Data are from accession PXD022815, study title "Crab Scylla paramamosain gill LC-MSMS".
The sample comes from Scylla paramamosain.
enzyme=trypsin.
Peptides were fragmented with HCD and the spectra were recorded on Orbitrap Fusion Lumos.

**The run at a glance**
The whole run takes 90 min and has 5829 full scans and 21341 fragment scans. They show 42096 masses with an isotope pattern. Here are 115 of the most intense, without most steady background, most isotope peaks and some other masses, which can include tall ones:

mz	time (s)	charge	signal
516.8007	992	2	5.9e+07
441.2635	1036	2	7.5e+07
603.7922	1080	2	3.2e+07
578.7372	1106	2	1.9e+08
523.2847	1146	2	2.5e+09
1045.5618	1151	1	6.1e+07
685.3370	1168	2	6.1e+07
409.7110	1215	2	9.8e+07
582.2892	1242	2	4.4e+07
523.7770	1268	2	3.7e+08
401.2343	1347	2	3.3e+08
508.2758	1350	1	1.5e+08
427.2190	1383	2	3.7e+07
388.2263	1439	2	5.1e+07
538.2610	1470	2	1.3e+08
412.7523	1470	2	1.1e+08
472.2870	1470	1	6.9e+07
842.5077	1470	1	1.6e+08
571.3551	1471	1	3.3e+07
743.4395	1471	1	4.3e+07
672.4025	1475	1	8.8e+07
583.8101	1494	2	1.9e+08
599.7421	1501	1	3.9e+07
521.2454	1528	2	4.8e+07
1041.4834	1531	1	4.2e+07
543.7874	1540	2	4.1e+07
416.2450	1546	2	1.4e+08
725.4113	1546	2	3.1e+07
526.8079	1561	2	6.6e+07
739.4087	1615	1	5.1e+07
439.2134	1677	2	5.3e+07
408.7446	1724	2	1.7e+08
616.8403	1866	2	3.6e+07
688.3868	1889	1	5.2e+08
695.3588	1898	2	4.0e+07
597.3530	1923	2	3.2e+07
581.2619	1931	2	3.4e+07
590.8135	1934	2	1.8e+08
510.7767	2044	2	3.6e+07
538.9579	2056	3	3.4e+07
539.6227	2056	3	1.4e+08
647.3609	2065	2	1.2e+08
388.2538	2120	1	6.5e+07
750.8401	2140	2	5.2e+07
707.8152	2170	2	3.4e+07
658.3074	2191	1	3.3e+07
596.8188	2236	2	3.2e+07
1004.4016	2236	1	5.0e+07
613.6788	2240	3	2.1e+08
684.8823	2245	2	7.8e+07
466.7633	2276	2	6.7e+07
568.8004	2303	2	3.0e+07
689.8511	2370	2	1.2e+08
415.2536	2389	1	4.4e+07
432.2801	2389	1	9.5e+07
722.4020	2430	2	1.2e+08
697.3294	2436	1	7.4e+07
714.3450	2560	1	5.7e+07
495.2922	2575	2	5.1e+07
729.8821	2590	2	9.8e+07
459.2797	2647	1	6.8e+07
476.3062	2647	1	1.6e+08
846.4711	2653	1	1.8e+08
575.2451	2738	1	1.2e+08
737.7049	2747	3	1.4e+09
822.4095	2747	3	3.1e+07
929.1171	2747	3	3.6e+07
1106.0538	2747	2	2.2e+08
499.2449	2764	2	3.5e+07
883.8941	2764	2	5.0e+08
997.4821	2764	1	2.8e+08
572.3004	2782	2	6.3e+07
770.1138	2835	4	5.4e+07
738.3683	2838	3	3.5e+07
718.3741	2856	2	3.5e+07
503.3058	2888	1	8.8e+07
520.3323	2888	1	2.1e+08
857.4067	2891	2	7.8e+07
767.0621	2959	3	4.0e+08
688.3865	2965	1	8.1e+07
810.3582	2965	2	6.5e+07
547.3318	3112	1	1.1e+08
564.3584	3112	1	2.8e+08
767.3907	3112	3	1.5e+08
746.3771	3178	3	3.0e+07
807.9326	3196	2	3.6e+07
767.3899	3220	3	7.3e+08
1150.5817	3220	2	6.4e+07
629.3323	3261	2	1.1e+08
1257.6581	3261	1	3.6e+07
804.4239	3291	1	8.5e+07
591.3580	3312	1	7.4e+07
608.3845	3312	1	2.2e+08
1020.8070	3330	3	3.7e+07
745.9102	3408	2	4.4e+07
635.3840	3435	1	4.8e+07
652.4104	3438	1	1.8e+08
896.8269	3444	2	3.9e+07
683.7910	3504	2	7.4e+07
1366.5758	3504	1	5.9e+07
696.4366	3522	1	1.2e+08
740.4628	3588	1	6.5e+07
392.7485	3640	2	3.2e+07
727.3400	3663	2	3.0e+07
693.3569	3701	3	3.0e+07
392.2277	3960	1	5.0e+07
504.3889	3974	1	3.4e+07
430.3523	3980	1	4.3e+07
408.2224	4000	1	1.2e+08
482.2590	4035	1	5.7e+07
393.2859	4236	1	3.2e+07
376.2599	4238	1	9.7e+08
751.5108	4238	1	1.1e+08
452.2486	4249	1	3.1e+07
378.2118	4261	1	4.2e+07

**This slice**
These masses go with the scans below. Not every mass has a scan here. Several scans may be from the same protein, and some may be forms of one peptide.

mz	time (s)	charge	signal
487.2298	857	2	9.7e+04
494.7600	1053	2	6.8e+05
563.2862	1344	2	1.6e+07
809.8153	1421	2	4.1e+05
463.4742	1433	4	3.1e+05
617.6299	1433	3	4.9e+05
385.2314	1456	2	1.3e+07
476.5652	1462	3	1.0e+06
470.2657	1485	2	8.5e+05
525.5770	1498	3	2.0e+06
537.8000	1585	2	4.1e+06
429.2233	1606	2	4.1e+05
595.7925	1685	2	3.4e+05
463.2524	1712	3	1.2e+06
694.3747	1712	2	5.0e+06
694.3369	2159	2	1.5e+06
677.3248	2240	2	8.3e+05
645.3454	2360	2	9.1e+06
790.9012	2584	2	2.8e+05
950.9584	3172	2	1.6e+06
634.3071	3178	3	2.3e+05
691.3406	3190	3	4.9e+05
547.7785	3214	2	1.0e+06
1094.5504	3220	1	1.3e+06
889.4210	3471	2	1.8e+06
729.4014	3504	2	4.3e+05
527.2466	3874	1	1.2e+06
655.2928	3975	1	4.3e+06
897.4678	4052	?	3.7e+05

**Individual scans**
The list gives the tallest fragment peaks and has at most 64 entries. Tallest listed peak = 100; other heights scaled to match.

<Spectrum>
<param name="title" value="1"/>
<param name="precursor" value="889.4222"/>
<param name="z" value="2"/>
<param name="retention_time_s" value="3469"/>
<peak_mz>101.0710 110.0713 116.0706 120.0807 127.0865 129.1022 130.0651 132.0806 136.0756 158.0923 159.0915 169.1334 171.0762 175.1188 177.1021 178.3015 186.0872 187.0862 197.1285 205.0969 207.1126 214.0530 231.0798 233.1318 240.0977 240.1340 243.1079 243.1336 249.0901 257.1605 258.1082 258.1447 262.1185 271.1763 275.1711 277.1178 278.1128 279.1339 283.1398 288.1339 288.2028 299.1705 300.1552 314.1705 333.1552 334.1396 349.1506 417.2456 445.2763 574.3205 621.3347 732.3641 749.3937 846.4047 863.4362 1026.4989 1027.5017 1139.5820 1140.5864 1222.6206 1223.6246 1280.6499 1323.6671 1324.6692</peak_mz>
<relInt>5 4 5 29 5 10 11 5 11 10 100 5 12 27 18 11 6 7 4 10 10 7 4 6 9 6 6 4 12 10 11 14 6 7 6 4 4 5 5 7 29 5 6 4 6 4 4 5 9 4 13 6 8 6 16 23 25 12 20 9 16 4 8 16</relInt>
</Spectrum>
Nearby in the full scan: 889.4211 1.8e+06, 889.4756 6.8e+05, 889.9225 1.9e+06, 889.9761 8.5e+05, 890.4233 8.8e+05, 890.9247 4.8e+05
Explained peaks:
  175.1188 y1
  288.2028 y2
  417.2456 y3
  621.3347 y5
  749.3937 y6
  863.4362 y7
  1026.4989 y8
  1139.5820 y9
  205.0969 b2
  158.0923 y1-17
  271.1763 y2-17
  732.3641 y6-17
  846.4047 y7-17
  1222.6206 y10-64
  1323.6671 y11-64
  187.0862 b2-18
  177.1021 a2
  186.0872 internal-QG
  231.0798 internal-TM[+15.9949]-18
  243.1079 internal-NQ
  243.1336 internal-EI
  249.0901 internal-TM[+15.9949]
  277.1178 internal-FE
  278.1128 internal-YN
  288.1339 internal-WT
  333.1552 internal-QGF
  334.1396 internal-GFE
  101.0710 imm. Q
  120.0807 imm. F
  136.0756 imm. Y
  159.0915 imm. W
  1027.5017 y8 isotope
Peptide matches:
#1 GFWTM[+15.9949]IYNQGFEIR 98%
From: Dipeptidyl peptidase 1 (O3P69_007585, A0AAW0UW75)

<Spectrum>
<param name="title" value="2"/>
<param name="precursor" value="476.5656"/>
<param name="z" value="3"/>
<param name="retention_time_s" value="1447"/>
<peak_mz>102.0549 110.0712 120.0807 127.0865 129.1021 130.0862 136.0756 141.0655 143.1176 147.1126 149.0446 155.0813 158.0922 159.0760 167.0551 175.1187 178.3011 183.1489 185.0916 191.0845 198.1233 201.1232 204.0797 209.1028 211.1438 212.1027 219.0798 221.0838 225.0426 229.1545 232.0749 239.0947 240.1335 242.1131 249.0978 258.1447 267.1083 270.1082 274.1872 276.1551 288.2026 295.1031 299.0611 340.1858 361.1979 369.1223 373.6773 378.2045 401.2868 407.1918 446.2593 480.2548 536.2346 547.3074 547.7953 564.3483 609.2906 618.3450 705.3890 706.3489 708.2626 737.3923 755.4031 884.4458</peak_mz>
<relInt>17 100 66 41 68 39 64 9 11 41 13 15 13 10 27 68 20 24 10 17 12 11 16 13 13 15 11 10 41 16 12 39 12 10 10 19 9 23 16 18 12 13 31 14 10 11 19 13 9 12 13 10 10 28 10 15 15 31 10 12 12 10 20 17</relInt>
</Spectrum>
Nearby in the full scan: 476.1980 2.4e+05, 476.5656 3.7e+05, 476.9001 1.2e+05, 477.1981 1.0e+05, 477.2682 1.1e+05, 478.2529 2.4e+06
Explained peaks:
  147.1126 y1
  276.1551 y2
  446.2593 y4
  547.3074 y5
  618.3450 y6
  755.4031 y7
  378.2045 y7^2+
  884.4458 y8
  547.7953 y10^2+
  219.0798 b2
  129.1021 y1-18
  130.0862 y1-17
  258.1447 y2-18
  737.3923 y7-18
  155.0813 b2-64
  270.1082 b3-64
  609.2906 b6-64
  191.0845 a2
  340.1858 internal-PLE
  102.0549 imm. E
  110.0712 imm. H
Peptide matches:
#1 M[+15.9949]ADPLEHATGLEK 99%
From: Uncharacterized protein (O3P69_000572, A0AAW0UR79)

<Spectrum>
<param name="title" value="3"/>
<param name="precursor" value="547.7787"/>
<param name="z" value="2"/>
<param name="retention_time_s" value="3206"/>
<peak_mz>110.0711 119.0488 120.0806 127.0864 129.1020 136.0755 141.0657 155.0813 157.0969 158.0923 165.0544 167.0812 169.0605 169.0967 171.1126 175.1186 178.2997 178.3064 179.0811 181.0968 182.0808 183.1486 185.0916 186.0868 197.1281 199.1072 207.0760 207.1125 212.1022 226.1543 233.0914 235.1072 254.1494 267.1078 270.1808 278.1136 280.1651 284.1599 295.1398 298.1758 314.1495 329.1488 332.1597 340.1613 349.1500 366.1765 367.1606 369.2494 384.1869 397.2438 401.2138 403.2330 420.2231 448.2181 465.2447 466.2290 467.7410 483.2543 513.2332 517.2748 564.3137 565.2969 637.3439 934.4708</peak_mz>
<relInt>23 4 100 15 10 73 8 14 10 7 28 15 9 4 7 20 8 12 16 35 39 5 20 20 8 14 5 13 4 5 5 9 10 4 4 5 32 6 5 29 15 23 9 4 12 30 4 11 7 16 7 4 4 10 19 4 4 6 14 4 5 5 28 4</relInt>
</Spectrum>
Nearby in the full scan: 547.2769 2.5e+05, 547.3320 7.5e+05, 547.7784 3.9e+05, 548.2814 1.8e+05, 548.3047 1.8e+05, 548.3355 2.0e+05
Explained peaks:
  182.0808 y1
  329.1488 y2
  513.2332 y4
  186.0868 b2
  384.1869 b4
  483.2543 b5
  169.0605 b2-17
  366.1765 b4-18
  367.1606 b4-17
  465.2447 b5-18
  466.2290 b5-17
  564.3137 b6-18
  565.2969 b6-17
  158.0923 a2
  157.0969 internal-PS-28
  167.0812 internal-PS-18
  171.1126 internal-PT-28
  181.0968 internal-PT-18
  185.0916 internal-PS
  197.1281 internal-VP
  199.1072 internal-PT
  207.1125 internal-SF-28
  212.1022 internal-NP
  235.1072 internal-SF
  280.1651 internal-PTV-18
  284.1599 internal-VPS
  298.1758 internal-PTV
  314.1495 internal-PSF-18
  332.1597 internal-PSF
  397.2438 internal-PTVV
  120.0806 imm. F
  136.0755 imm. Y
Peptide matches:
#1 ANPTVVPSFY 99%
From: Uncharacterized protein (O3P69_000572, A0AAW0UR79)

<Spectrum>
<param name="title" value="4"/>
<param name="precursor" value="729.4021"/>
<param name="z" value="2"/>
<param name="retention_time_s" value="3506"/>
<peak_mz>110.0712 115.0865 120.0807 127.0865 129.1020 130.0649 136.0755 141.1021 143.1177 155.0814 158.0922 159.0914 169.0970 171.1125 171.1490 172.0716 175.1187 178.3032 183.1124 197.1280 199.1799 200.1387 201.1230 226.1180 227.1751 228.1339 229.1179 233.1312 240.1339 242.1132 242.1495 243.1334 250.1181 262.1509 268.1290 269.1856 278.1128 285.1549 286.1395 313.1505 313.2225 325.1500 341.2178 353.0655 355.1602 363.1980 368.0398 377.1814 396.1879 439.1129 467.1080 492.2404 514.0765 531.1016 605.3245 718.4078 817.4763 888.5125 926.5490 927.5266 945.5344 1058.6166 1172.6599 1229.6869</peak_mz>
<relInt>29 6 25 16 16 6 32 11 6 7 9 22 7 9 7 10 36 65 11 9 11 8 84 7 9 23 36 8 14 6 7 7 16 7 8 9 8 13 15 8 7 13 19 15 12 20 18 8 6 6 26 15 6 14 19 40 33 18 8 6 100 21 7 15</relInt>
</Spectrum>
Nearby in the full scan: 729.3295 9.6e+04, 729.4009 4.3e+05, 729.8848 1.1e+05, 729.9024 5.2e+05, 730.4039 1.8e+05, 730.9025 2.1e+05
Explained peaks:
  175.1187 y1
  262.1509 y2
  363.1980 y3
  492.2404 y4
  605.3245 y5
  718.4078 y6
  817.4763 y7
  888.5125 y8
  945.5344 y9
  1058.6166 y10
  1172.6599 y11
  1229.6869 y12
  229.1179 b2
  286.1395 b3
  158.0922 y1-17
  927.5266 y9-18
  268.1290 b3-18
  201.1230 a2
  143.1177 internal-LG-28
  171.1125 internal-LG
  172.0716 internal-GN
  199.1799 internal-LI-28
  200.1387 internal-NL-28
  227.1751 internal-LI
  228.1339 internal-NL
  242.1495 internal-LGA
  243.1334 internal-IE
  285.1549 internal-LGN
  341.2178 internal-LGAV
Peptide matches:
#1 DLGNLGAVLIETSR 99%
From: Chorion peroxidase (O3P69_004221, A0AAW0UJ18)

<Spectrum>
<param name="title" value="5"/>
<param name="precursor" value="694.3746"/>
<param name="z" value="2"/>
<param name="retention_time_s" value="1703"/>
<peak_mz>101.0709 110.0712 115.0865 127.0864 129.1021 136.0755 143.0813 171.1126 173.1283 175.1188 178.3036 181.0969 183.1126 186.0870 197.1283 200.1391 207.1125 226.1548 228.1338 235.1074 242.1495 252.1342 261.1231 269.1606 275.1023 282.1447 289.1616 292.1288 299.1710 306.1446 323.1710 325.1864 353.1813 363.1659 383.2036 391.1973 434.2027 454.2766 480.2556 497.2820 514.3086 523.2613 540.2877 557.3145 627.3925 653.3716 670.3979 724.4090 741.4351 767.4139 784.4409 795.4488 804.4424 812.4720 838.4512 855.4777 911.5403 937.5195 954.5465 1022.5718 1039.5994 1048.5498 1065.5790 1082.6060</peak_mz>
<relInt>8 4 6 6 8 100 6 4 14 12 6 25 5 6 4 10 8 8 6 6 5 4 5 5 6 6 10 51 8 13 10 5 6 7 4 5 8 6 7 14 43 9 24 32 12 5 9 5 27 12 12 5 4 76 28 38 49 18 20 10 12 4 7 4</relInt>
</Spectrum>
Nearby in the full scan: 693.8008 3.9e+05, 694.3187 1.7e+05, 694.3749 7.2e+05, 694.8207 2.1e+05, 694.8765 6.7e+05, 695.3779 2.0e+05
Explained peaks:
  175.1188 y1
  289.1616 y3
  557.3145 y5
  670.3979 y6
  784.4409 y7
  855.4777 y8
  954.5465 y9
  1082.6060 y10
  143.0813 b2
  306.1446 b3
  434.2027 b4
  540.2877 y5-17
  653.3716 y6-17
  767.4139 y7-17
  838.4512 y8-17
  937.5195 y9-17
  1065.5790 y10-17
  115.0865 a2
  171.1126 internal-VA
  186.0870 internal-AN
  200.1391 internal-QV-28
  207.1125 internal-AY-28
  228.1338 internal-QV
  235.1074 internal-AY
  269.1606 internal-PK[+43.0058]
  292.1288 internal-YQ
  299.1710 internal-QVA
  325.1864 internal-NLP
  363.1659 internal-AYQ
  383.2036 internal-PK[+43.0058]GG
  391.1973 internal-YQV
  101.0709 imm. Q
  136.0755 imm. Y
Peptide matches:
#1 AAYQVANLPK[+43.0058]GGR 70%
From: Ubiquitin-fold modifier-conjugating enzyme 1 (O3P69_017918, A0AAW0TJH5), if the peptide is right

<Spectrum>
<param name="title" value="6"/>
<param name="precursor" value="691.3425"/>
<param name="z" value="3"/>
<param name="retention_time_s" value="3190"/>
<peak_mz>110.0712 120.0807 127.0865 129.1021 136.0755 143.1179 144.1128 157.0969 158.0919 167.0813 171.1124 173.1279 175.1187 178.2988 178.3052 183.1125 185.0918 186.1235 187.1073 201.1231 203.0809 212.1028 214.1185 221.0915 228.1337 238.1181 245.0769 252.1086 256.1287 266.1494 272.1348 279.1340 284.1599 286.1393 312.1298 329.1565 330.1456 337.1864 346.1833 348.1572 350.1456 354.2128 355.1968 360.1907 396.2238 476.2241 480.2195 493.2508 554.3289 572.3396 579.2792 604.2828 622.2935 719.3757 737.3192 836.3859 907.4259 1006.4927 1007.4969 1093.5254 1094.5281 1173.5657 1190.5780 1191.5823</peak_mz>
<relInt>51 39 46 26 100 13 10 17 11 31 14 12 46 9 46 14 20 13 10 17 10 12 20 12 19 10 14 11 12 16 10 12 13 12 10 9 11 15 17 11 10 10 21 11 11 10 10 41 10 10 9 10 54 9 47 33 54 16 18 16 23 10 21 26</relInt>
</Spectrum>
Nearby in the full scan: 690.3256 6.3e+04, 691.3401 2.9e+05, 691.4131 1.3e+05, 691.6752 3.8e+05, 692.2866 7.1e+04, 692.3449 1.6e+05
Explained peaks:
  175.1187 y1
  346.1833 y3
  493.2508 y4
  622.2935 y5
  737.3192 y6
  836.3859 y7
  907.4259 y8
  1006.4927 y9
  1093.5254 y10
  1190.5780 y11
  572.3396 b5
  719.3757 b6
  360.1907 b6^2+
  158.0919 y1-17
  272.1348 y2-17
  329.1565 y3-17
  476.2241 y4-17
  604.2828 y5-18
  256.1287 b2-17
  354.2128 b3-18
  355.1968 b3-17
  554.3289 b5-18
  144.1128 a1
  143.1179 internal-VA-28
  157.0969 internal-PS-28
  167.0813 internal-PS-18
  171.1124 internal-VA
  173.1279 internal-TV-28
  183.1125 internal-TV-18
  185.0918 internal-PS
  187.1073 internal-VS
  201.1231 internal-TV
  245.0769 internal-DE
  266.1494 internal-PSV-18
  284.1599 internal-PSV
  286.1393 internal-AVD
  330.1456 internal-SLM[+15.9949]-18
  348.1572 internal-SLM[+15.9949]
  120.0807 imm. F
  136.0755 imm. Y
  1007.4969 y9 isotope
  1191.5823 y11 isotope
Peptide matches:
#1 [+43.0058]-KTVSLM[+15.9949]YPSVAVDEFGNR 75%
#2 K[+43.0058]TVSLM[+15.9949]YPSVAVDEFGNR 10%
The doubt is over which residue is modified.
From: Dipeptidyl peptidase 1 (O3P69_007585, A0AAW0UW75)

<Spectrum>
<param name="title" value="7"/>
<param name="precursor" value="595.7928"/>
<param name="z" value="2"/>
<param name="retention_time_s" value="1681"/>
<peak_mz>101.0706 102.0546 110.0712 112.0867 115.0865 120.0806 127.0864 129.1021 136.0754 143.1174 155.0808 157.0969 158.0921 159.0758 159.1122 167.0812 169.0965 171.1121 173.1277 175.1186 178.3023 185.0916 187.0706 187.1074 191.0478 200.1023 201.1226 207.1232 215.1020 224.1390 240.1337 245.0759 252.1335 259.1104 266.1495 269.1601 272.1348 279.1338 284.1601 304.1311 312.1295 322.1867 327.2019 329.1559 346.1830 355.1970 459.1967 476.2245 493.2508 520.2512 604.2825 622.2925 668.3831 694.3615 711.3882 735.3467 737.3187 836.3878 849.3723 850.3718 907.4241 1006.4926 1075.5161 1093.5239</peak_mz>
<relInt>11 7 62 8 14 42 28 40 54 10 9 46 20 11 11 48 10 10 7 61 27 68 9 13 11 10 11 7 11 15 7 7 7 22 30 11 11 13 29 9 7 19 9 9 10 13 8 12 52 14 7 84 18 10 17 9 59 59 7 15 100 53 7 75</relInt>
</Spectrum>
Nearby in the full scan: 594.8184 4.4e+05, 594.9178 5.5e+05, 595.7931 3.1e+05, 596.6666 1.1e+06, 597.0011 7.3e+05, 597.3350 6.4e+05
Explained peaks:
  175.1186 y1
  346.1830 y3
  493.2508 y4
  622.2925 y5
  737.3187 y6
  836.3878 y7
  907.4241 y8
  1006.4926 y9
  1093.5239 y10
  185.0916 b2
  284.1601 b3
  355.1970 b4
  158.0921 y1-17
  272.1348 y2-17
  329.1559 y3-17
  476.2245 y4-17
  604.2825 y5-18
  1075.5161 y10-18
  167.0812 b2-18
  266.1495 b3-18
  157.0969 a2
  327.2019 a4
  143.1174 internal-VA-28
  159.1122 internal-SV-28
  169.0965 internal-SV-18
  171.1121 internal-VA
  187.1074 internal-SV
  215.1020 internal-VD
  245.0759 internal-DE
  102.0546 imm. E
  112.0867 imm. R-17
  120.0806 imm. F
Peptide matches:
#1 PSVAVDEFGNR 99%
From: Dipeptidyl peptidase 1 (O3P69_007585, A0AAW0UW75)

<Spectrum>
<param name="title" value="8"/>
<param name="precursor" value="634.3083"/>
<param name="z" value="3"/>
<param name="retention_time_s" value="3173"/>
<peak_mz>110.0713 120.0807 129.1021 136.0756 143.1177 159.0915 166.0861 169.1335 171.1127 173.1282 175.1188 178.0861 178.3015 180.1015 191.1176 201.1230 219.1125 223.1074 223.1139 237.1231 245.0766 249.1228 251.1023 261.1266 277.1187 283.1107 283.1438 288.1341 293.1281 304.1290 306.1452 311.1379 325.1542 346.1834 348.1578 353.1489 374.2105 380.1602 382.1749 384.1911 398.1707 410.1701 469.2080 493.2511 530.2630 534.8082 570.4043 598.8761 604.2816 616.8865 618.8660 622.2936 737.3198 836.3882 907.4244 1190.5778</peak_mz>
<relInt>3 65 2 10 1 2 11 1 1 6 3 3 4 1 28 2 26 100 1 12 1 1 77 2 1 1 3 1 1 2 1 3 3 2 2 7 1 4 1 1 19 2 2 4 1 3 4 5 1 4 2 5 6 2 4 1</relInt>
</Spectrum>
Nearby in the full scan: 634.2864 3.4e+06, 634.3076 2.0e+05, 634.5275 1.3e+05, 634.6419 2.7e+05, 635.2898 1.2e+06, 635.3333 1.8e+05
Against scan 7, this peptide measures about 710.33 Da heavier. Recurring here: that scan's y1, y3, y4, y5, y6, y7 and y8.
Explained peaks:
  175.1188 y1
  346.1834 y3
  493.2511 y4
  622.2936 y5
  737.3198 y6
  836.3882 y7
  907.4244 y8
  1190.5778 y11
  201.1230 b2
  604.2816 y5-18
  530.2630 b5-18
  173.1282 a2
  348.1578 internal-SLM[+15.9949]
  120.0807 imm. F
  136.0756 imm. Y
Peptide matches:
#1 TVSLM[+15.9949]YPSVAVDEFGNR 99%
From: Dipeptidyl peptidase 1 (O3P69_007585, A0AAW0UW75)

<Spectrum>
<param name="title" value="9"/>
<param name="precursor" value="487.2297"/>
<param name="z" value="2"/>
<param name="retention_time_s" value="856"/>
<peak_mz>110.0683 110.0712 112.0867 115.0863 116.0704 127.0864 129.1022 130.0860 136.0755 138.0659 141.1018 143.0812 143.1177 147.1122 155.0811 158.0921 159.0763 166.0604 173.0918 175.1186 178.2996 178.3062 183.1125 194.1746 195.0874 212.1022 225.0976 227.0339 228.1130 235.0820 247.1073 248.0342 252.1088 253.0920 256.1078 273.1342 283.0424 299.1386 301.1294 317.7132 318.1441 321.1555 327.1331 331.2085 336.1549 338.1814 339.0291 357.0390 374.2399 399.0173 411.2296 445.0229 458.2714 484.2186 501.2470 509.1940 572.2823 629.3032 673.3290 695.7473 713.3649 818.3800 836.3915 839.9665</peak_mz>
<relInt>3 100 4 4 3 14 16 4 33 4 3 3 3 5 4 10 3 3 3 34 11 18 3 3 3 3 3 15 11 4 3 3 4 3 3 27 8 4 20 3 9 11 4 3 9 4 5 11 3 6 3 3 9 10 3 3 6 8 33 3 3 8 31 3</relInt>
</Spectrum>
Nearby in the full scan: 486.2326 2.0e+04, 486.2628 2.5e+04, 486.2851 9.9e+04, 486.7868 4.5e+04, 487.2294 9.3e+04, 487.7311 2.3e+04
Explained peaks:
  175.1186 y1
  338.1814 y2
  501.2470 y3
  572.2823 y4
  673.3290 y5
  836.3915 y6
  301.1294 b2
  158.0921 y1-17
  321.1555 y2-17
  484.2186 y3-17
  818.3800 y6-18
  273.1342 a2
  155.0811 internal-TA-18
  173.0918 internal-TA
  299.1386 internal-YY-28
  318.1441 internal-YTA-18
  327.1331 internal-YY
  336.1549 internal-YTA
  110.0712 imm. H
  112.0867 imm. R-17
  136.0755 imm. Y
Peptide matches:
#1 HYTAYYR 99%
From: Dipeptidyl peptidase 1 (O3P69_007585, A0AAW0UW75)

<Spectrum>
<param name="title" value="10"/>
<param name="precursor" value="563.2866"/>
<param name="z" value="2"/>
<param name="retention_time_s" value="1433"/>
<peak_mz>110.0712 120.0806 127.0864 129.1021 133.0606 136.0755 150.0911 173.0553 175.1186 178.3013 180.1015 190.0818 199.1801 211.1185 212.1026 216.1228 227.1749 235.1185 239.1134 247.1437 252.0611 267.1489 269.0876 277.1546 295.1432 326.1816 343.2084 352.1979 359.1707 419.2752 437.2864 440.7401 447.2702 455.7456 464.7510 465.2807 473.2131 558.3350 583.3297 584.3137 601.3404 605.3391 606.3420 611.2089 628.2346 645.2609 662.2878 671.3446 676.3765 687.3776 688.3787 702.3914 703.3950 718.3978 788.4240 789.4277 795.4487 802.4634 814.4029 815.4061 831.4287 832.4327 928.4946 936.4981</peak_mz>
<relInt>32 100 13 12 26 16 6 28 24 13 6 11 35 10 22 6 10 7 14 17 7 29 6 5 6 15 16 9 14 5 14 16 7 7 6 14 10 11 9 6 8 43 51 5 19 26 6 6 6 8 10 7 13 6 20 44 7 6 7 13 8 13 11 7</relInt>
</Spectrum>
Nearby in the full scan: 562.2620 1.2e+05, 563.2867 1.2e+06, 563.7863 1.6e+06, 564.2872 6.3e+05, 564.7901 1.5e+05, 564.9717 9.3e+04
Explained peaks:
  175.1186 y1
  343.2084 y3
  601.3404 y5
  831.4287 y7
  295.1432 b2
  326.1816 y3-17
  583.3297 y5-18
  584.3137 y5-17
  814.4029 y7-17
  267.1489 a2
  120.0806 imm. F
Peptide matches:
#1 FFTESK[+43.0058]PAR 45%
From: Ubiquitin-fold modifier-conjugating enzyme 1 (O3P69_017918, A0AAW0TJH5), if the peptide is right

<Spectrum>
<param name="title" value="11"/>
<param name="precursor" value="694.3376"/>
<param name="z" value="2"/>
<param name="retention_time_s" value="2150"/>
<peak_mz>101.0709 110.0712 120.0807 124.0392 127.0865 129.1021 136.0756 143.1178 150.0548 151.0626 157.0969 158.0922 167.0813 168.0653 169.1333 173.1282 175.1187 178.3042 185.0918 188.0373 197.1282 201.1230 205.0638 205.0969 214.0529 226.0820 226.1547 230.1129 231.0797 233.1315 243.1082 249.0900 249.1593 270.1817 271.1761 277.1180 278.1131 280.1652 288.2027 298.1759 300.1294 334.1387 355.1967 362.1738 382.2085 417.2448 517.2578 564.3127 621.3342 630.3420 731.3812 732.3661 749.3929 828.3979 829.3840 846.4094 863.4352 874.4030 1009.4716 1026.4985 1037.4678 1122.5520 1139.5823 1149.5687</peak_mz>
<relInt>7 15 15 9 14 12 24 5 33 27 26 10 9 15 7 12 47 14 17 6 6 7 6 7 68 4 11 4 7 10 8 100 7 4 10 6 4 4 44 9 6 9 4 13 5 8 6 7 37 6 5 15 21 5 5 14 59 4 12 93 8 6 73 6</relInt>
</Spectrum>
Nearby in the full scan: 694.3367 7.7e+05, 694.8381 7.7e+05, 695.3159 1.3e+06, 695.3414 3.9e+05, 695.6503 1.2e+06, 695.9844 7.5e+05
Relative to scan 1, the neutral mass is about 390.17 Da lighter. Shared peaks include scan 1's y1, y2, y3, y5, y6, y7, y8 and y9.
Explained peaks:
  175.1187 y1
  288.2027 y2
  417.2448 y3
  564.3127 y4
  621.3342 y5
  749.3929 y6
  863.4352 y7
  1026.4985 y8
  1139.5823 y9
  249.0900 b2
  362.1738 b3
  158.0922 y1-17
  271.1761 y2-17
  731.3812 y6-18
  732.3661 y6-17
  846.4094 y7-17
  1009.4716 y8-17
  1122.5520 y9-17
  185.0918 b2-64
  231.0797 b2-18
  298.1759 b3-64
  205.0969 internal-GF
  243.1082 internal-NQ
  277.1180 internal-FE
  278.1131 internal-YN
  300.1294 internal-NQG
  334.1387 internal-GFE
  101.0709 imm. Q
  120.0807 imm. F
  136.0756 imm. Y
Peptide matches:
#1 TM[+15.9949]IYNQGFEIR 99%
From: Dipeptidyl peptidase 1 (O3P69_007585, A0AAW0UW75)

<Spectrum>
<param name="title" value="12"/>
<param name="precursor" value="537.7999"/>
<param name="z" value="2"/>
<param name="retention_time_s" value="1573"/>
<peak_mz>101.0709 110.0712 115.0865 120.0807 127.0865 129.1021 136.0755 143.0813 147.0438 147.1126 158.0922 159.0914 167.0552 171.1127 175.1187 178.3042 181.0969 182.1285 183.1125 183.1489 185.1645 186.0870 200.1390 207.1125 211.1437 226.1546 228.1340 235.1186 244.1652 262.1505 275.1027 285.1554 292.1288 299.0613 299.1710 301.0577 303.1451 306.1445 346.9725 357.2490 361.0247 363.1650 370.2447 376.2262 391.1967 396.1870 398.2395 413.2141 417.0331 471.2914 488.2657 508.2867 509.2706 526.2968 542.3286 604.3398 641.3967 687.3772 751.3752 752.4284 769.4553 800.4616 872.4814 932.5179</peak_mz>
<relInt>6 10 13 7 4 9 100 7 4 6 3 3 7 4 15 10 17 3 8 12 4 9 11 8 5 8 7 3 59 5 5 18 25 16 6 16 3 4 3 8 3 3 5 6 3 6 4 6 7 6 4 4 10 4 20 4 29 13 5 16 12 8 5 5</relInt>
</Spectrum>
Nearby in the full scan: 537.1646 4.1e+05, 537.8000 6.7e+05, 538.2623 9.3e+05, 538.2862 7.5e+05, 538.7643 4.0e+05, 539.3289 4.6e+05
Explained peaks:
  147.1126 y1
  244.1652 y2
  357.2490 y3
  471.2914 y4
  542.3286 y5
  641.3967 y6
  769.4553 y7
  932.5179 y8
  143.0813 b2
  306.1445 b3
  129.1021 y1-18
  226.1546 y2-18
  752.4284 y7-17
  115.0865 a2
  158.0922 internal-AN-28
  171.1127 internal-VA
  183.1489 internal-LP-28
  186.0870 internal-AN
  200.1390 internal-QV-28
  211.1437 internal-LP
  228.1340 internal-QV
  285.1554 internal-VAN
  292.1288 internal-YQ
  299.1710 internal-QVA
  363.1650 internal-AYQ
  391.1967 internal-YQV
  398.2395 internal-VANL
  413.2141 internal-QVAN
  101.0709 imm. Q
  136.0755 imm. Y
Peptide matches:
#1 AAYQVANLPK 99%
From: Ubiquitin-fold modifier-conjugating enzyme 1 (O3P69_017918, A0AAW0TJH5)

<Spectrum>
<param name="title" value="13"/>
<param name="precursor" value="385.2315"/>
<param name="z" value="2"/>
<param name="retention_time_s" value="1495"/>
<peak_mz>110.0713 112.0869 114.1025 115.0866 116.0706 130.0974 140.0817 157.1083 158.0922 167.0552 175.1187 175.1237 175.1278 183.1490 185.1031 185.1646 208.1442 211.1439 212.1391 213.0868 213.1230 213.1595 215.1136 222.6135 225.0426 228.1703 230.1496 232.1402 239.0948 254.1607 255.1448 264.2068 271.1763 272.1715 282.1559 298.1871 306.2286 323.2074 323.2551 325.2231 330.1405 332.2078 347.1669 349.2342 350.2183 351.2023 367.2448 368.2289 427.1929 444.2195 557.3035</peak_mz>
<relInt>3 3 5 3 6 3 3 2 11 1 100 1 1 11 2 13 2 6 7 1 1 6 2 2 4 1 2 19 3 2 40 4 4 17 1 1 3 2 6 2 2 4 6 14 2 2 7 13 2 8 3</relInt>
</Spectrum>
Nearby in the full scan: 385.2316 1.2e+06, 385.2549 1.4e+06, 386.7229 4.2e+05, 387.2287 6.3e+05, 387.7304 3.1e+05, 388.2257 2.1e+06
Explained peaks:
  175.1187 y1
  232.1402 y2
  347.1669 y3
  444.2195 y4
  222.6135 y4^2+
  557.3035 y5
  213.1595 b2
  157.1083 y1-18
  158.0922 y1-17
  215.1136 y2-17
  330.1405 y3-17
  427.1929 y4-17
  185.1646 a2
  183.1490 internal-LP-28
  211.1439 internal-LP
  213.0868 internal-PD
  112.0869 imm. R-17
Peptide matches:
#1 VLLPDGR 95%
From: Pro-resilin (O3P69_014752, A0AAW0TXU7)

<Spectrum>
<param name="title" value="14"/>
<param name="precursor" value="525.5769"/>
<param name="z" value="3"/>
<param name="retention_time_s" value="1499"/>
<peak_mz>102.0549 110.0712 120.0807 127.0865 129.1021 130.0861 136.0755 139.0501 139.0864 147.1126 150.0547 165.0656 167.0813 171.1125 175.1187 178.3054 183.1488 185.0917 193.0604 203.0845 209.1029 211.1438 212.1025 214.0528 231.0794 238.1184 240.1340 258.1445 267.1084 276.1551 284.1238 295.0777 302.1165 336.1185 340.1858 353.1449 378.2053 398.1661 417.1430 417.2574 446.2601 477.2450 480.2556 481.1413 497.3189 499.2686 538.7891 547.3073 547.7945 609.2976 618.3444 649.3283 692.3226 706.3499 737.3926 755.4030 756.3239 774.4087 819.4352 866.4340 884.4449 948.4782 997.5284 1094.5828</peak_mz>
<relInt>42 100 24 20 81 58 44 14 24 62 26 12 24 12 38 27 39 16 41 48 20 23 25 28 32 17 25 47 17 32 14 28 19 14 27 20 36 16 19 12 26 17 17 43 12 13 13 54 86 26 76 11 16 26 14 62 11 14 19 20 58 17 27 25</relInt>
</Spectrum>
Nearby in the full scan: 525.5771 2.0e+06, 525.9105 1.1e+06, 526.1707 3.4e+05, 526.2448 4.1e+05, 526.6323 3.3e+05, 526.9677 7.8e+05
Compared with scan 2, this peptide measures about 147.03 Da heavier. Recurring here: that scan's y2, y4, y5, y6, y7, y7^2+, y8 and y10^2+.
Explained peaks:
  147.1126 y1
  276.1551 y2
  446.2601 y4
  547.3073 y5
  618.3444 y6
  755.4030 y7
  378.2053 y7^2+
  884.4449 y8
  997.5284 y9
  499.2686 y9^2+
  1094.5828 y10
  547.7945 y10^2+
  295.0777 b2
  481.1413 b4
  129.1021 y1-18
  130.0861 y1-17
  258.1445 y2-18
  737.3926 y7-18
  866.4340 y8-18
  538.7891 y10-18^2+
  231.0794 b2-64
  302.1165 b3-64
  417.1430 b4-64
  756.3239 b7-64
  171.1125 internal-GL
  183.1488 internal-PL-28
  209.1029 internal-HA
  211.1438 internal-PL
  267.1084 internal-EH
  284.1238 internal-ADP
  340.1858 internal-PLE
  477.2450 internal-PLEH
  649.3283 internal-PLEHAT
  102.0549 imm. E
  110.0712 imm. H
Peptide matches:
#1 M[+15.9949]M[+15.9949]ADPLEHATGLEK 99%
From: Uncharacterized protein (O3P69_000572, A0AAW0UR79)

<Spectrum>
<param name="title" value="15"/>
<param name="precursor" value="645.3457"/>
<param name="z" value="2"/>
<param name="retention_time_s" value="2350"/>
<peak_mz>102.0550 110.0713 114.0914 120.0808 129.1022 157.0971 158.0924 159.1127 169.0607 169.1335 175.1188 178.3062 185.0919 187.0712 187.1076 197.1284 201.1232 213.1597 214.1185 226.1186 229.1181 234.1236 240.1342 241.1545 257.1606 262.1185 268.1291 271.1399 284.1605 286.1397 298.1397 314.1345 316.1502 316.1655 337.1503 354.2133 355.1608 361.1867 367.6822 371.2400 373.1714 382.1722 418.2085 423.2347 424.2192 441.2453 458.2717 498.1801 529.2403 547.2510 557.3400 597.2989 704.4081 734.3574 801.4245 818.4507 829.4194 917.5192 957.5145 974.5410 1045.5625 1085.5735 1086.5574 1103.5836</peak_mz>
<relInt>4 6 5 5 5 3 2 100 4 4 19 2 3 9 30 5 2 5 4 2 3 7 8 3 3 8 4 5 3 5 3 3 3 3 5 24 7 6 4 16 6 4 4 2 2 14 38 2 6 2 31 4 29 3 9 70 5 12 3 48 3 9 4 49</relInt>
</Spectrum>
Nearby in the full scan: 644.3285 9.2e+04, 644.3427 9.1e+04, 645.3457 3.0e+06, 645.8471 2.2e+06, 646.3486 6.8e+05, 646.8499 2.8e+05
Explained peaks:
  175.1188 y1
  371.2400 y3
  458.2717 y4
  557.3400 y5
  704.4081 y6
  818.4507 y7
  917.5192 y8
  974.5410 y9
  1103.5836 y10
  187.1076 b2
  316.1502 b3
  373.1714 b4
  158.0924 y1-17
  257.1606 y2-17
  354.2133 y3-17
  441.2453 y4-17
  801.4245 y7-17
  957.5145 y9-17
  1085.5735 y10-18
  1086.5574 y10-17
  298.1397 b3-18
  355.1608 b4-18
  159.1127 a2
  129.1022 internal-GV-28
  157.0971 internal-GV
  169.0607 internal-EG-18
  169.1335 internal-PV-28
  185.0919 internal-SP
  187.0712 internal-EG
  197.1284 internal-PV
  201.1232 internal-VE-28
  214.1185 internal-VN
  229.1181 internal-VE
  234.1236 internal-NF-28
  262.1185 internal-NF
  268.1291 internal-VEG-18
  271.1399 internal-GVN
  284.1605 internal-VSP
  286.1397 internal-VEG
  361.1867 internal-VNF
  418.2085 internal-GVNF
  102.0550 imm. E
  120.0808 imm. F
Peptide matches:
#1 SVEGVNFVSPVR 99%
From: Dipeptidyl peptidase 1 (O3P69_007585, A0AAW0UW75)

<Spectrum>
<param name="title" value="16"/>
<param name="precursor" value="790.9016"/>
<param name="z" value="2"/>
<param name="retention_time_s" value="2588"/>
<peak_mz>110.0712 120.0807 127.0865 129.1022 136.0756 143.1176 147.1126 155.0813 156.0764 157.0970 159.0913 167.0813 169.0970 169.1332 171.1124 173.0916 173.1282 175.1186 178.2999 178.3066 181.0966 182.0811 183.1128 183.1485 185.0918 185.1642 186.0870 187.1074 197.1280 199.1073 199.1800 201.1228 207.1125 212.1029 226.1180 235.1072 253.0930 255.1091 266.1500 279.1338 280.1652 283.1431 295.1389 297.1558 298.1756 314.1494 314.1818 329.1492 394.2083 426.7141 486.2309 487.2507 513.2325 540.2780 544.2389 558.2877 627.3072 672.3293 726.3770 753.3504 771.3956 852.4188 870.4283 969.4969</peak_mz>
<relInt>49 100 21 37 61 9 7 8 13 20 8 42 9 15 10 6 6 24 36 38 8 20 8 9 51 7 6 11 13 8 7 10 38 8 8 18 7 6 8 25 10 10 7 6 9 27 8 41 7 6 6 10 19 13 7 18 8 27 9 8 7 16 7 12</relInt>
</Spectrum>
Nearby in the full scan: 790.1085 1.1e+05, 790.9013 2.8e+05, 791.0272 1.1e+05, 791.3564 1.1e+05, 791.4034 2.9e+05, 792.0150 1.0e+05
Against scan 3, the neutral mass is about 486.25 Da heavier. Shared peaks include that scan's y1, y2 and y4. Shifted by that mass: that scan's b2 to 672.3293 (b7 here), b4 to 870.4283 (b9 here), b5 to 969.4969 (b10 here).
Explained peaks:
  182.0811 y1
  329.1492 y2
  513.2325 y4
  187.1074 b2
  487.2507 b5
  558.2877 b6
  672.3293 b7
  870.4283 b9
  969.4969 b10
  169.0970 b2-18
  226.1180 b3-18
  540.2780 b6-18
  852.4188 b9-18
  426.7141 b9-18^2+
  280.1652 internal-PTV-18
  298.1756 internal-PTV
  314.1818 internal-KAN
  120.0807 imm. F
  136.0756 imm. Y
Peptide matches:
#1 VSGDKANPTVVPSFY 99%
From: Uncharacterized protein (O3P69_000572, A0AAW0UR79)

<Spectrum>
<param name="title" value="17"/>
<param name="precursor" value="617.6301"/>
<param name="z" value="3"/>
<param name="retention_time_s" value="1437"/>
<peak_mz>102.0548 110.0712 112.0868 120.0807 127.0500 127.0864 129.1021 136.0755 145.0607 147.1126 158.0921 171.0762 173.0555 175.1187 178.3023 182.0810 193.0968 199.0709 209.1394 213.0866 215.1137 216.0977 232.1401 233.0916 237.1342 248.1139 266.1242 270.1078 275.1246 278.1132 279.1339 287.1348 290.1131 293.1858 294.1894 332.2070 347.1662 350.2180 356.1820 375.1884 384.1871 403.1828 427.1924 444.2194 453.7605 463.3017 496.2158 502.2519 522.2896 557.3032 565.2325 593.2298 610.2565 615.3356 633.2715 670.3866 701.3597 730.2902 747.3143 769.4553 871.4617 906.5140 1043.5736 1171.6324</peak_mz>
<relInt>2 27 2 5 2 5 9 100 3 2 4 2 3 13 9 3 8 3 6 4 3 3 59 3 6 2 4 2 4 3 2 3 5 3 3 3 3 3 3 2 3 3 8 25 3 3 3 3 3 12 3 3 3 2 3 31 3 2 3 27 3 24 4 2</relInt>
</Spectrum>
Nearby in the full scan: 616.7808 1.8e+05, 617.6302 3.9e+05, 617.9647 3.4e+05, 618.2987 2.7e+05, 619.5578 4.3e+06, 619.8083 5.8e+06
Against scan 13, the neutral mass is about 1081.42 Da heavier. Shared peaks include scan 13's y1, y2, y3, y4 and y5.
Explained peaks:
  175.1187 y1
  232.1401 y2
  347.1662 y3
  444.2194 y4
  557.3032 y5
  670.3866 y6
  769.4553 y7
  906.5140 y8
  453.7605 y8^2+
  1043.5736 y9
  522.2896 y9^2+
  1171.6324 y11
  701.3597 y13^2+
  173.0555 b2
  158.0921 y1-17
  215.1137 y2-17
  427.1924 y4-17
  145.0607 a2
  209.1394 internal-HV-28
  213.0866 internal-PD
  216.0977 internal-NT
  237.1342 internal-HV
  266.1242 internal-GAH
  270.1078 internal-PDG
  275.1246 internal-HH
  278.1132 internal-YN
  350.2180 internal-HVL
  403.1828 internal-GAHH
  463.3017 internal-HVLL
  102.0548 imm. E
  110.0712 imm. H
  112.0868 imm. R-17
  136.0755 imm. Y
Peptide matches:
#1 DGYNTEGAHHVLLPDGR 99%
From: a variant or close relative of Pro-resilin (O3P69_014752, A0AAW0TXU7)

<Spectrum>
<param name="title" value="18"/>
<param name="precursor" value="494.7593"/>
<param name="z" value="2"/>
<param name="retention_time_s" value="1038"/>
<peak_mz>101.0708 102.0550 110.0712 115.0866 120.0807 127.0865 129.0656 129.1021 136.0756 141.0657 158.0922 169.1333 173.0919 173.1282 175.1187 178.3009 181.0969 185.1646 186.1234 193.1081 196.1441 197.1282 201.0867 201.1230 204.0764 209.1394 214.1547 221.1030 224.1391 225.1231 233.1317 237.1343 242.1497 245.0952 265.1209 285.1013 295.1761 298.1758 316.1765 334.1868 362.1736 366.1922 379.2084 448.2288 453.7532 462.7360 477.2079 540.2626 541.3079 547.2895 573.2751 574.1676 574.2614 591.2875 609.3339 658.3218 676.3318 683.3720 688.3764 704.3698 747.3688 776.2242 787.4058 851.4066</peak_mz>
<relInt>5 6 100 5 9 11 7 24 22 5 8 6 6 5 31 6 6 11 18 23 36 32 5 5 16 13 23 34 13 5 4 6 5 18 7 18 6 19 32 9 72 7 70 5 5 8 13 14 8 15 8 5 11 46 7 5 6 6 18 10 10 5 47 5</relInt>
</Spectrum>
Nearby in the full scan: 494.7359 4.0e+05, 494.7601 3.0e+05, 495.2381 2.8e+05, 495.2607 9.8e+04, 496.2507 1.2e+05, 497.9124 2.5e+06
Explained peaks:
  265.1209 y2
  362.1736 y3
  547.2895 y5
  676.3318 y6
  747.3688 y7
  242.1497 b2
  201.1230 y2-64
  298.1758 y3-64
  658.3218 y6-18
  683.3720 y7-64
  224.1391 b2-18
  225.1231 b2-17
  295.1761 b3-18
  609.3339 b6-18
  101.0708 a1
  214.1547 a2
  102.0550 imm. E
Peptide matches:
#1 QLAEGKPM[+15.9949]V 95%
From: Uncharacterized protein (O3P69_000572, A0AAW0UR79)

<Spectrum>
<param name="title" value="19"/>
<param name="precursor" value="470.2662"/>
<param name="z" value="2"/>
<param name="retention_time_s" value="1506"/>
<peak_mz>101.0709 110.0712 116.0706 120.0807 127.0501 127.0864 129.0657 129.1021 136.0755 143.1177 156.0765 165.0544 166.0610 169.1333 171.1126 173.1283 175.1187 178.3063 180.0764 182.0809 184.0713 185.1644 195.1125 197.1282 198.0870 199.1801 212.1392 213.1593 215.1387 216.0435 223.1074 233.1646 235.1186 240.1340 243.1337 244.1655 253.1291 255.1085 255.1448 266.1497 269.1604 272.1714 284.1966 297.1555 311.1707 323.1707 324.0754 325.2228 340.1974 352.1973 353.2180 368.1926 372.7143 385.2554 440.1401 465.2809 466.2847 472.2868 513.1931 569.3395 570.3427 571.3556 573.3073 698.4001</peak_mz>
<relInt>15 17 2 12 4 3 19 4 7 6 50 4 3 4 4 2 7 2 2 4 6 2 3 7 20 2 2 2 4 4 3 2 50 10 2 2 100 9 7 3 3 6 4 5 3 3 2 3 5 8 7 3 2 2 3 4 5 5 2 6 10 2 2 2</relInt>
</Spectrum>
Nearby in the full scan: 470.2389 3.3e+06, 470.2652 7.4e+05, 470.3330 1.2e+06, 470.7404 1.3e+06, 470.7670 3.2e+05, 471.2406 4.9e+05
Explained peaks:
  175.1187 y1
  272.1714 y2
  385.2554 y3
  472.2868 y4
  569.3395 y5
  243.1337 b2
  255.1448 y2-17
  340.1974 y6-18^2+
  215.1387 a2
  101.0709 imm. Q
Peptide matches:
#1 LEQPSLPR 85%
From: Single domain-containing protein (O3P69_003472, A0AAW0UGV7)

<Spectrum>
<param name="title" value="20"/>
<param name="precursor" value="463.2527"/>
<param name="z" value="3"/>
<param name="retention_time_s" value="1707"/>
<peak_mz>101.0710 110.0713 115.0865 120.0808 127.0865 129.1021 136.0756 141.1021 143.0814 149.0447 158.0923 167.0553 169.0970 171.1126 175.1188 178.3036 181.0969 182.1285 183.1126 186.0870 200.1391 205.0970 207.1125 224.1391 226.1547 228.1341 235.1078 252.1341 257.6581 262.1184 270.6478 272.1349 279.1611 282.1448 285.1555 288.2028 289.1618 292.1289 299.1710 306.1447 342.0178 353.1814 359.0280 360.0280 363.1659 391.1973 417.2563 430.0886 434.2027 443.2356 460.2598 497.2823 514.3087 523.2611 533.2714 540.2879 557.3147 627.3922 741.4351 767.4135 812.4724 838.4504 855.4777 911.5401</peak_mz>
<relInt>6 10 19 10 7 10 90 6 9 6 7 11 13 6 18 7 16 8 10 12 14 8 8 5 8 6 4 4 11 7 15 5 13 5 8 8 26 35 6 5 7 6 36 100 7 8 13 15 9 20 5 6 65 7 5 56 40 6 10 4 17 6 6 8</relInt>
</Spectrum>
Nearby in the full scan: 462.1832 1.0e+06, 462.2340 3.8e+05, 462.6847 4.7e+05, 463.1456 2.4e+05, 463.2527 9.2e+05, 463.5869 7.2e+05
Explained peaks: no assignments
Peptide matches: unknown

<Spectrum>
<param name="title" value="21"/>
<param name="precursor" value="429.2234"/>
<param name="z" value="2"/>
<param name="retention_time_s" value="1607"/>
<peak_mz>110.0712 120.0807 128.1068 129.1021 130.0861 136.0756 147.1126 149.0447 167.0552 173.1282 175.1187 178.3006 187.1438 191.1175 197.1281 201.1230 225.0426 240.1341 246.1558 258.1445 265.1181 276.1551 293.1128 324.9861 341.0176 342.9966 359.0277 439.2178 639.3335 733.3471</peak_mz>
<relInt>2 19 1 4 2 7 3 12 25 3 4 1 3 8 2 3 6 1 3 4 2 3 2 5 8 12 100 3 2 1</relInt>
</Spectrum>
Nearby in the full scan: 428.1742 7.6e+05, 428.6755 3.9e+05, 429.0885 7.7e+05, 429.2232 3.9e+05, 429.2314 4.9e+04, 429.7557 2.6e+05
Explained peaks:
  147.1126 y1
  276.1551 y2
  439.2178 y3
  639.3335 y5
  129.1021 y1-18
  130.0861 y1-17
  258.1445 y2-18
  191.1175 a2
  120.0807 imm. F
  136.0756 imm. Y
Peptide matches:
#1 AFSLYEK 75%
From: Dipeptidyl peptidase 1 (O3P69_007585, A0AAW0UW75), if the peptide is right

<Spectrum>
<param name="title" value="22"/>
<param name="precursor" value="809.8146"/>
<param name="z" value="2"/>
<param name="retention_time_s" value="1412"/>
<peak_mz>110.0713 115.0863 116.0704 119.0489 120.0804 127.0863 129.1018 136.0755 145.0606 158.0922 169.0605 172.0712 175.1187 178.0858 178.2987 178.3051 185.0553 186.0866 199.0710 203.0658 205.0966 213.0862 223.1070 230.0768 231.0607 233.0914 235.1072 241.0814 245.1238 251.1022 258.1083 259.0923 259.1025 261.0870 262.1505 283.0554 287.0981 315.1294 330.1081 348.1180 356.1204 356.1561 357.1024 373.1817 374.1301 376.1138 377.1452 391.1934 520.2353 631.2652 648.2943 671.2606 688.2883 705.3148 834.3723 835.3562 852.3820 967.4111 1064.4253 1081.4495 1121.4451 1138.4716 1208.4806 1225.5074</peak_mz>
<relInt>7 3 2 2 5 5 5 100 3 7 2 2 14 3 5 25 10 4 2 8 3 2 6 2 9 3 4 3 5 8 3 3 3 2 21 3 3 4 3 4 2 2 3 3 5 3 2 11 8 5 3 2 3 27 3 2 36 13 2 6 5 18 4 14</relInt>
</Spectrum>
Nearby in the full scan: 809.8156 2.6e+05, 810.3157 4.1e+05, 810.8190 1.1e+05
Explained peaks:
  175.1187 y1
  262.1505 y2
  391.1934 y3
  520.2353 y4
  648.2943 y5
  705.3148 y6
  852.3820 y7
  967.4111 y8
  1081.4495 y9
  1138.4716 y10
  1225.5074 y11
  231.0607 b2
  158.0922 y1-17
  245.1238 y2-17
  373.1817 y3-18
  631.2652 y5-17
  688.2883 y6-17
  834.3723 y7-18
  835.3562 y7-17
  1064.4253 y9-17
  1121.4451 y10-17
  1208.4806 y11-17
  376.1138 b3-18
  203.0658 a2
  145.0606 internal-SG
  172.0712 internal-GN
  186.0866 internal-GQ
  205.0966 internal-FG
  223.1070 internal-YS-28
  230.0768 internal-ND
  233.0914 internal-YS-18
  241.0814 internal-EE-18
  251.1022 internal-YS
  258.1083 internal-QE
  259.0923 internal-EE
  259.1025 internal-SGN
  287.0981 internal-GND
  315.1294 internal-GQE
  374.1301 internal-SGND
  377.1452 internal-NDF
  120.0804 imm. F
  136.0755 imm. Y
Peptide matches:
#1 DDYSGNDFGQEESR 99%
From: Pro-resilin (O3P69_014752, A0AAW0TXU7)

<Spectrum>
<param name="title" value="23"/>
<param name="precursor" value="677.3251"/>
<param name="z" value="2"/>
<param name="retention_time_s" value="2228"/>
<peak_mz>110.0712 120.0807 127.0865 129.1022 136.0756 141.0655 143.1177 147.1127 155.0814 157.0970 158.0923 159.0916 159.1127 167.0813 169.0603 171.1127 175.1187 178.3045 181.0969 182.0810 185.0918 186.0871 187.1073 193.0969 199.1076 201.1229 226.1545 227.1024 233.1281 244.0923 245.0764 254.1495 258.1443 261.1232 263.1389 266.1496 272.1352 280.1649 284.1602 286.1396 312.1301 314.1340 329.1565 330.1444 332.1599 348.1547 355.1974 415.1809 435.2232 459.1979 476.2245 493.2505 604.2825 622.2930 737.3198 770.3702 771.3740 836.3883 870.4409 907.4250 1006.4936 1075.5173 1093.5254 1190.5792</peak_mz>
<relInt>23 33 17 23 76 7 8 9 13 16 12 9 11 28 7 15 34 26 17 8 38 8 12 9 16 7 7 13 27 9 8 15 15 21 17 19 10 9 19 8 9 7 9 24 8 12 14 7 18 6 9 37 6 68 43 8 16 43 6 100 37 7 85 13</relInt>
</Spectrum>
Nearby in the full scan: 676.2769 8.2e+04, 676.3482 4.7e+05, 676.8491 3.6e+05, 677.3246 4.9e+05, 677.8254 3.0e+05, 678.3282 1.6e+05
Compared with scan 7, this peptide measures about 163.06 Da heavier. The peaks in common include that scan's y1, y4, y5, y6, y7, y8, y9 and y10. Moved by the same mass: scan 7's b2 to 348.1547 (b3 here).
Explained peaks:
  175.1187 y1
  493.2505 y4
  622.2930 y5
  737.3198 y6
  836.3883 y7
  907.4250 y8
  1006.4936 y9
  1093.5254 y10
  1190.5792 y11
  261.1232 b2
  348.1547 b3
  158.0923 y1-17
  272.1352 y2-17
  329.1565 y3-17
  476.2245 y4-17
  604.2825 y5-18
  1075.5173 y10-18
  330.1444 b3-18
  233.1281 a2
  143.1177 internal-VA-28
  157.0970 internal-PS-28
  159.1127 internal-SV-28
  167.0813 internal-PS-18
  171.1127 internal-VA
  185.0918 internal-PS
  187.1073 internal-SV
  245.0764 internal-DE
  258.1443 internal-SVA
  266.1496 internal-PSV-18
  284.1602 internal-PSV
  286.1396 internal-AVD
  355.1974 internal-PSVA
  415.1809 internal-AVDE
  120.0807 imm. F
  136.0756 imm. Y
Peptide matches:
#1 YPSVAVDEFGNR 99%
From: Dipeptidyl peptidase 1 (O3P69_007585, A0AAW0UW75)

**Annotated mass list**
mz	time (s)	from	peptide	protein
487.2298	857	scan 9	HYTAYYR	Dipeptidyl peptidase 1 (A0AAW0UW75)
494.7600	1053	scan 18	QLAEGKPM[+15.9949]V	Uncharacterized protein (A0AAW0UR79)
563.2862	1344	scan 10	FFTESK[+43.0058]PAR (only a guess)	Ubiquitin-fold modifier-conjugating enzyme 1 (A0AAW0TJH5), if the peptide is right
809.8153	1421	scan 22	DDYSGNDFGQEESR	Pro-resilin (A0AAW0TXU7)
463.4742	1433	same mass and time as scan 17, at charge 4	DGYNTEGAHHVLLPDGR	a variant or close relative of Pro-resilin (A0AAW0TXU7)
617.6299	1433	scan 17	DGYNTEGAHHVLLPDGR	a variant or close relative of Pro-resilin (A0AAW0TXU7)
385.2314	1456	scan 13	VLLPDGR	Pro-resilin (A0AAW0TXU7)
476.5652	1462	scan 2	M[+15.9949]ADPLEHATGLEK	Uncharacterized protein (A0AAW0UR79)
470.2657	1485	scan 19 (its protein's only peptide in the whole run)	LEQPSLPR	Single domain-containing protein (A0AAW0UGV7) (rests on one peptide)
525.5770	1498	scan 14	M[+15.9949]M[+15.9949]ADPLEHATGLEK	Uncharacterized protein (A0AAW0UR79)
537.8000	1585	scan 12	AAYQVANLPK	Ubiquitin-fold modifier-conjugating enzyme 1 (A0AAW0TJH5)
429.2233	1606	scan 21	AFSLYEK (uncertain)	Dipeptidyl peptidase 1 (A0AAW0UW75), if the peptide is right
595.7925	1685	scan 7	PSVAVDEFGNR	Dipeptidyl peptidase 1 (A0AAW0UW75)
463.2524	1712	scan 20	unassigned	-
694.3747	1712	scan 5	AAYQVANLPK[+43.0058]GGR (uncertain)	Ubiquitin-fold modifier-conjugating enzyme 1 (A0AAW0TJH5), if the peptide is right
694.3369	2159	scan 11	TM[+15.9949]IYNQGFEIR	Dipeptidyl peptidase 1 (A0AAW0UW75)
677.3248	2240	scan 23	YPSVAVDEFGNR	Dipeptidyl peptidase 1 (A0AAW0UW75)
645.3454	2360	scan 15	SVEGVNFVSPVR	Dipeptidyl peptidase 1 (A0AAW0UW75)
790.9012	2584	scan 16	VSGDKANPTVVPSFY	Uncharacterized protein (A0AAW0UR79)
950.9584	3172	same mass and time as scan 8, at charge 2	TVSLM[+15.9949]YPSVAVDEFGNR	Dipeptidyl peptidase 1 (A0AAW0UW75)
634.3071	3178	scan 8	TVSLM[+15.9949]YPSVAVDEFGNR	Dipeptidyl peptidase 1 (A0AAW0UW75)
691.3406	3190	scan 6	[+43.0058]-KTVSLM[+15.9949]YPSVAVDEFGNR (site uncertain)	Dipeptidyl peptidase 1 (A0AAW0UW75)
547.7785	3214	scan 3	ANPTVVPSFY	Uncharacterized protein (A0AAW0UR79)
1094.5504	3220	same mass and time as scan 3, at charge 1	ANPTVVPSFY	Uncharacterized protein (A0AAW0UR79)
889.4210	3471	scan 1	GFWTM[+15.9949]IYNQGFEIR	Dipeptidyl peptidase 1 (A0AAW0UW75)
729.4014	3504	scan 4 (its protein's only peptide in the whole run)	DLGNLGAVLIETSR	Chorion peroxidase (A0AAW0UJ18) (rests on one peptide)
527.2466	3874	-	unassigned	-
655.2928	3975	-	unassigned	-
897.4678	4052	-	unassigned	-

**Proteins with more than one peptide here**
- Scans 1, 6, 7, 8, 9, 11, 15 and 23: 8 peptides of Dipeptidyl peptidase 1 (O3P69_007585, A0AAW0UW75). These scans cover residues 31-62, 201-212 and 302-308 of its 423 residues. Scan 21 may belong here too.
- Scans 2, 3, 14, 16 and 18: 5 peptides of Uncharacterized protein (O3P69_000572, A0AAW0UR79). These scans cover residues 28-41, 63-77 and 113-121 of its 121 residues.
- Scans 13, 17 and 22: 3 peptides of Pro-resilin (O3P69_014752, A0AAW0TXU7) or of its close relatives.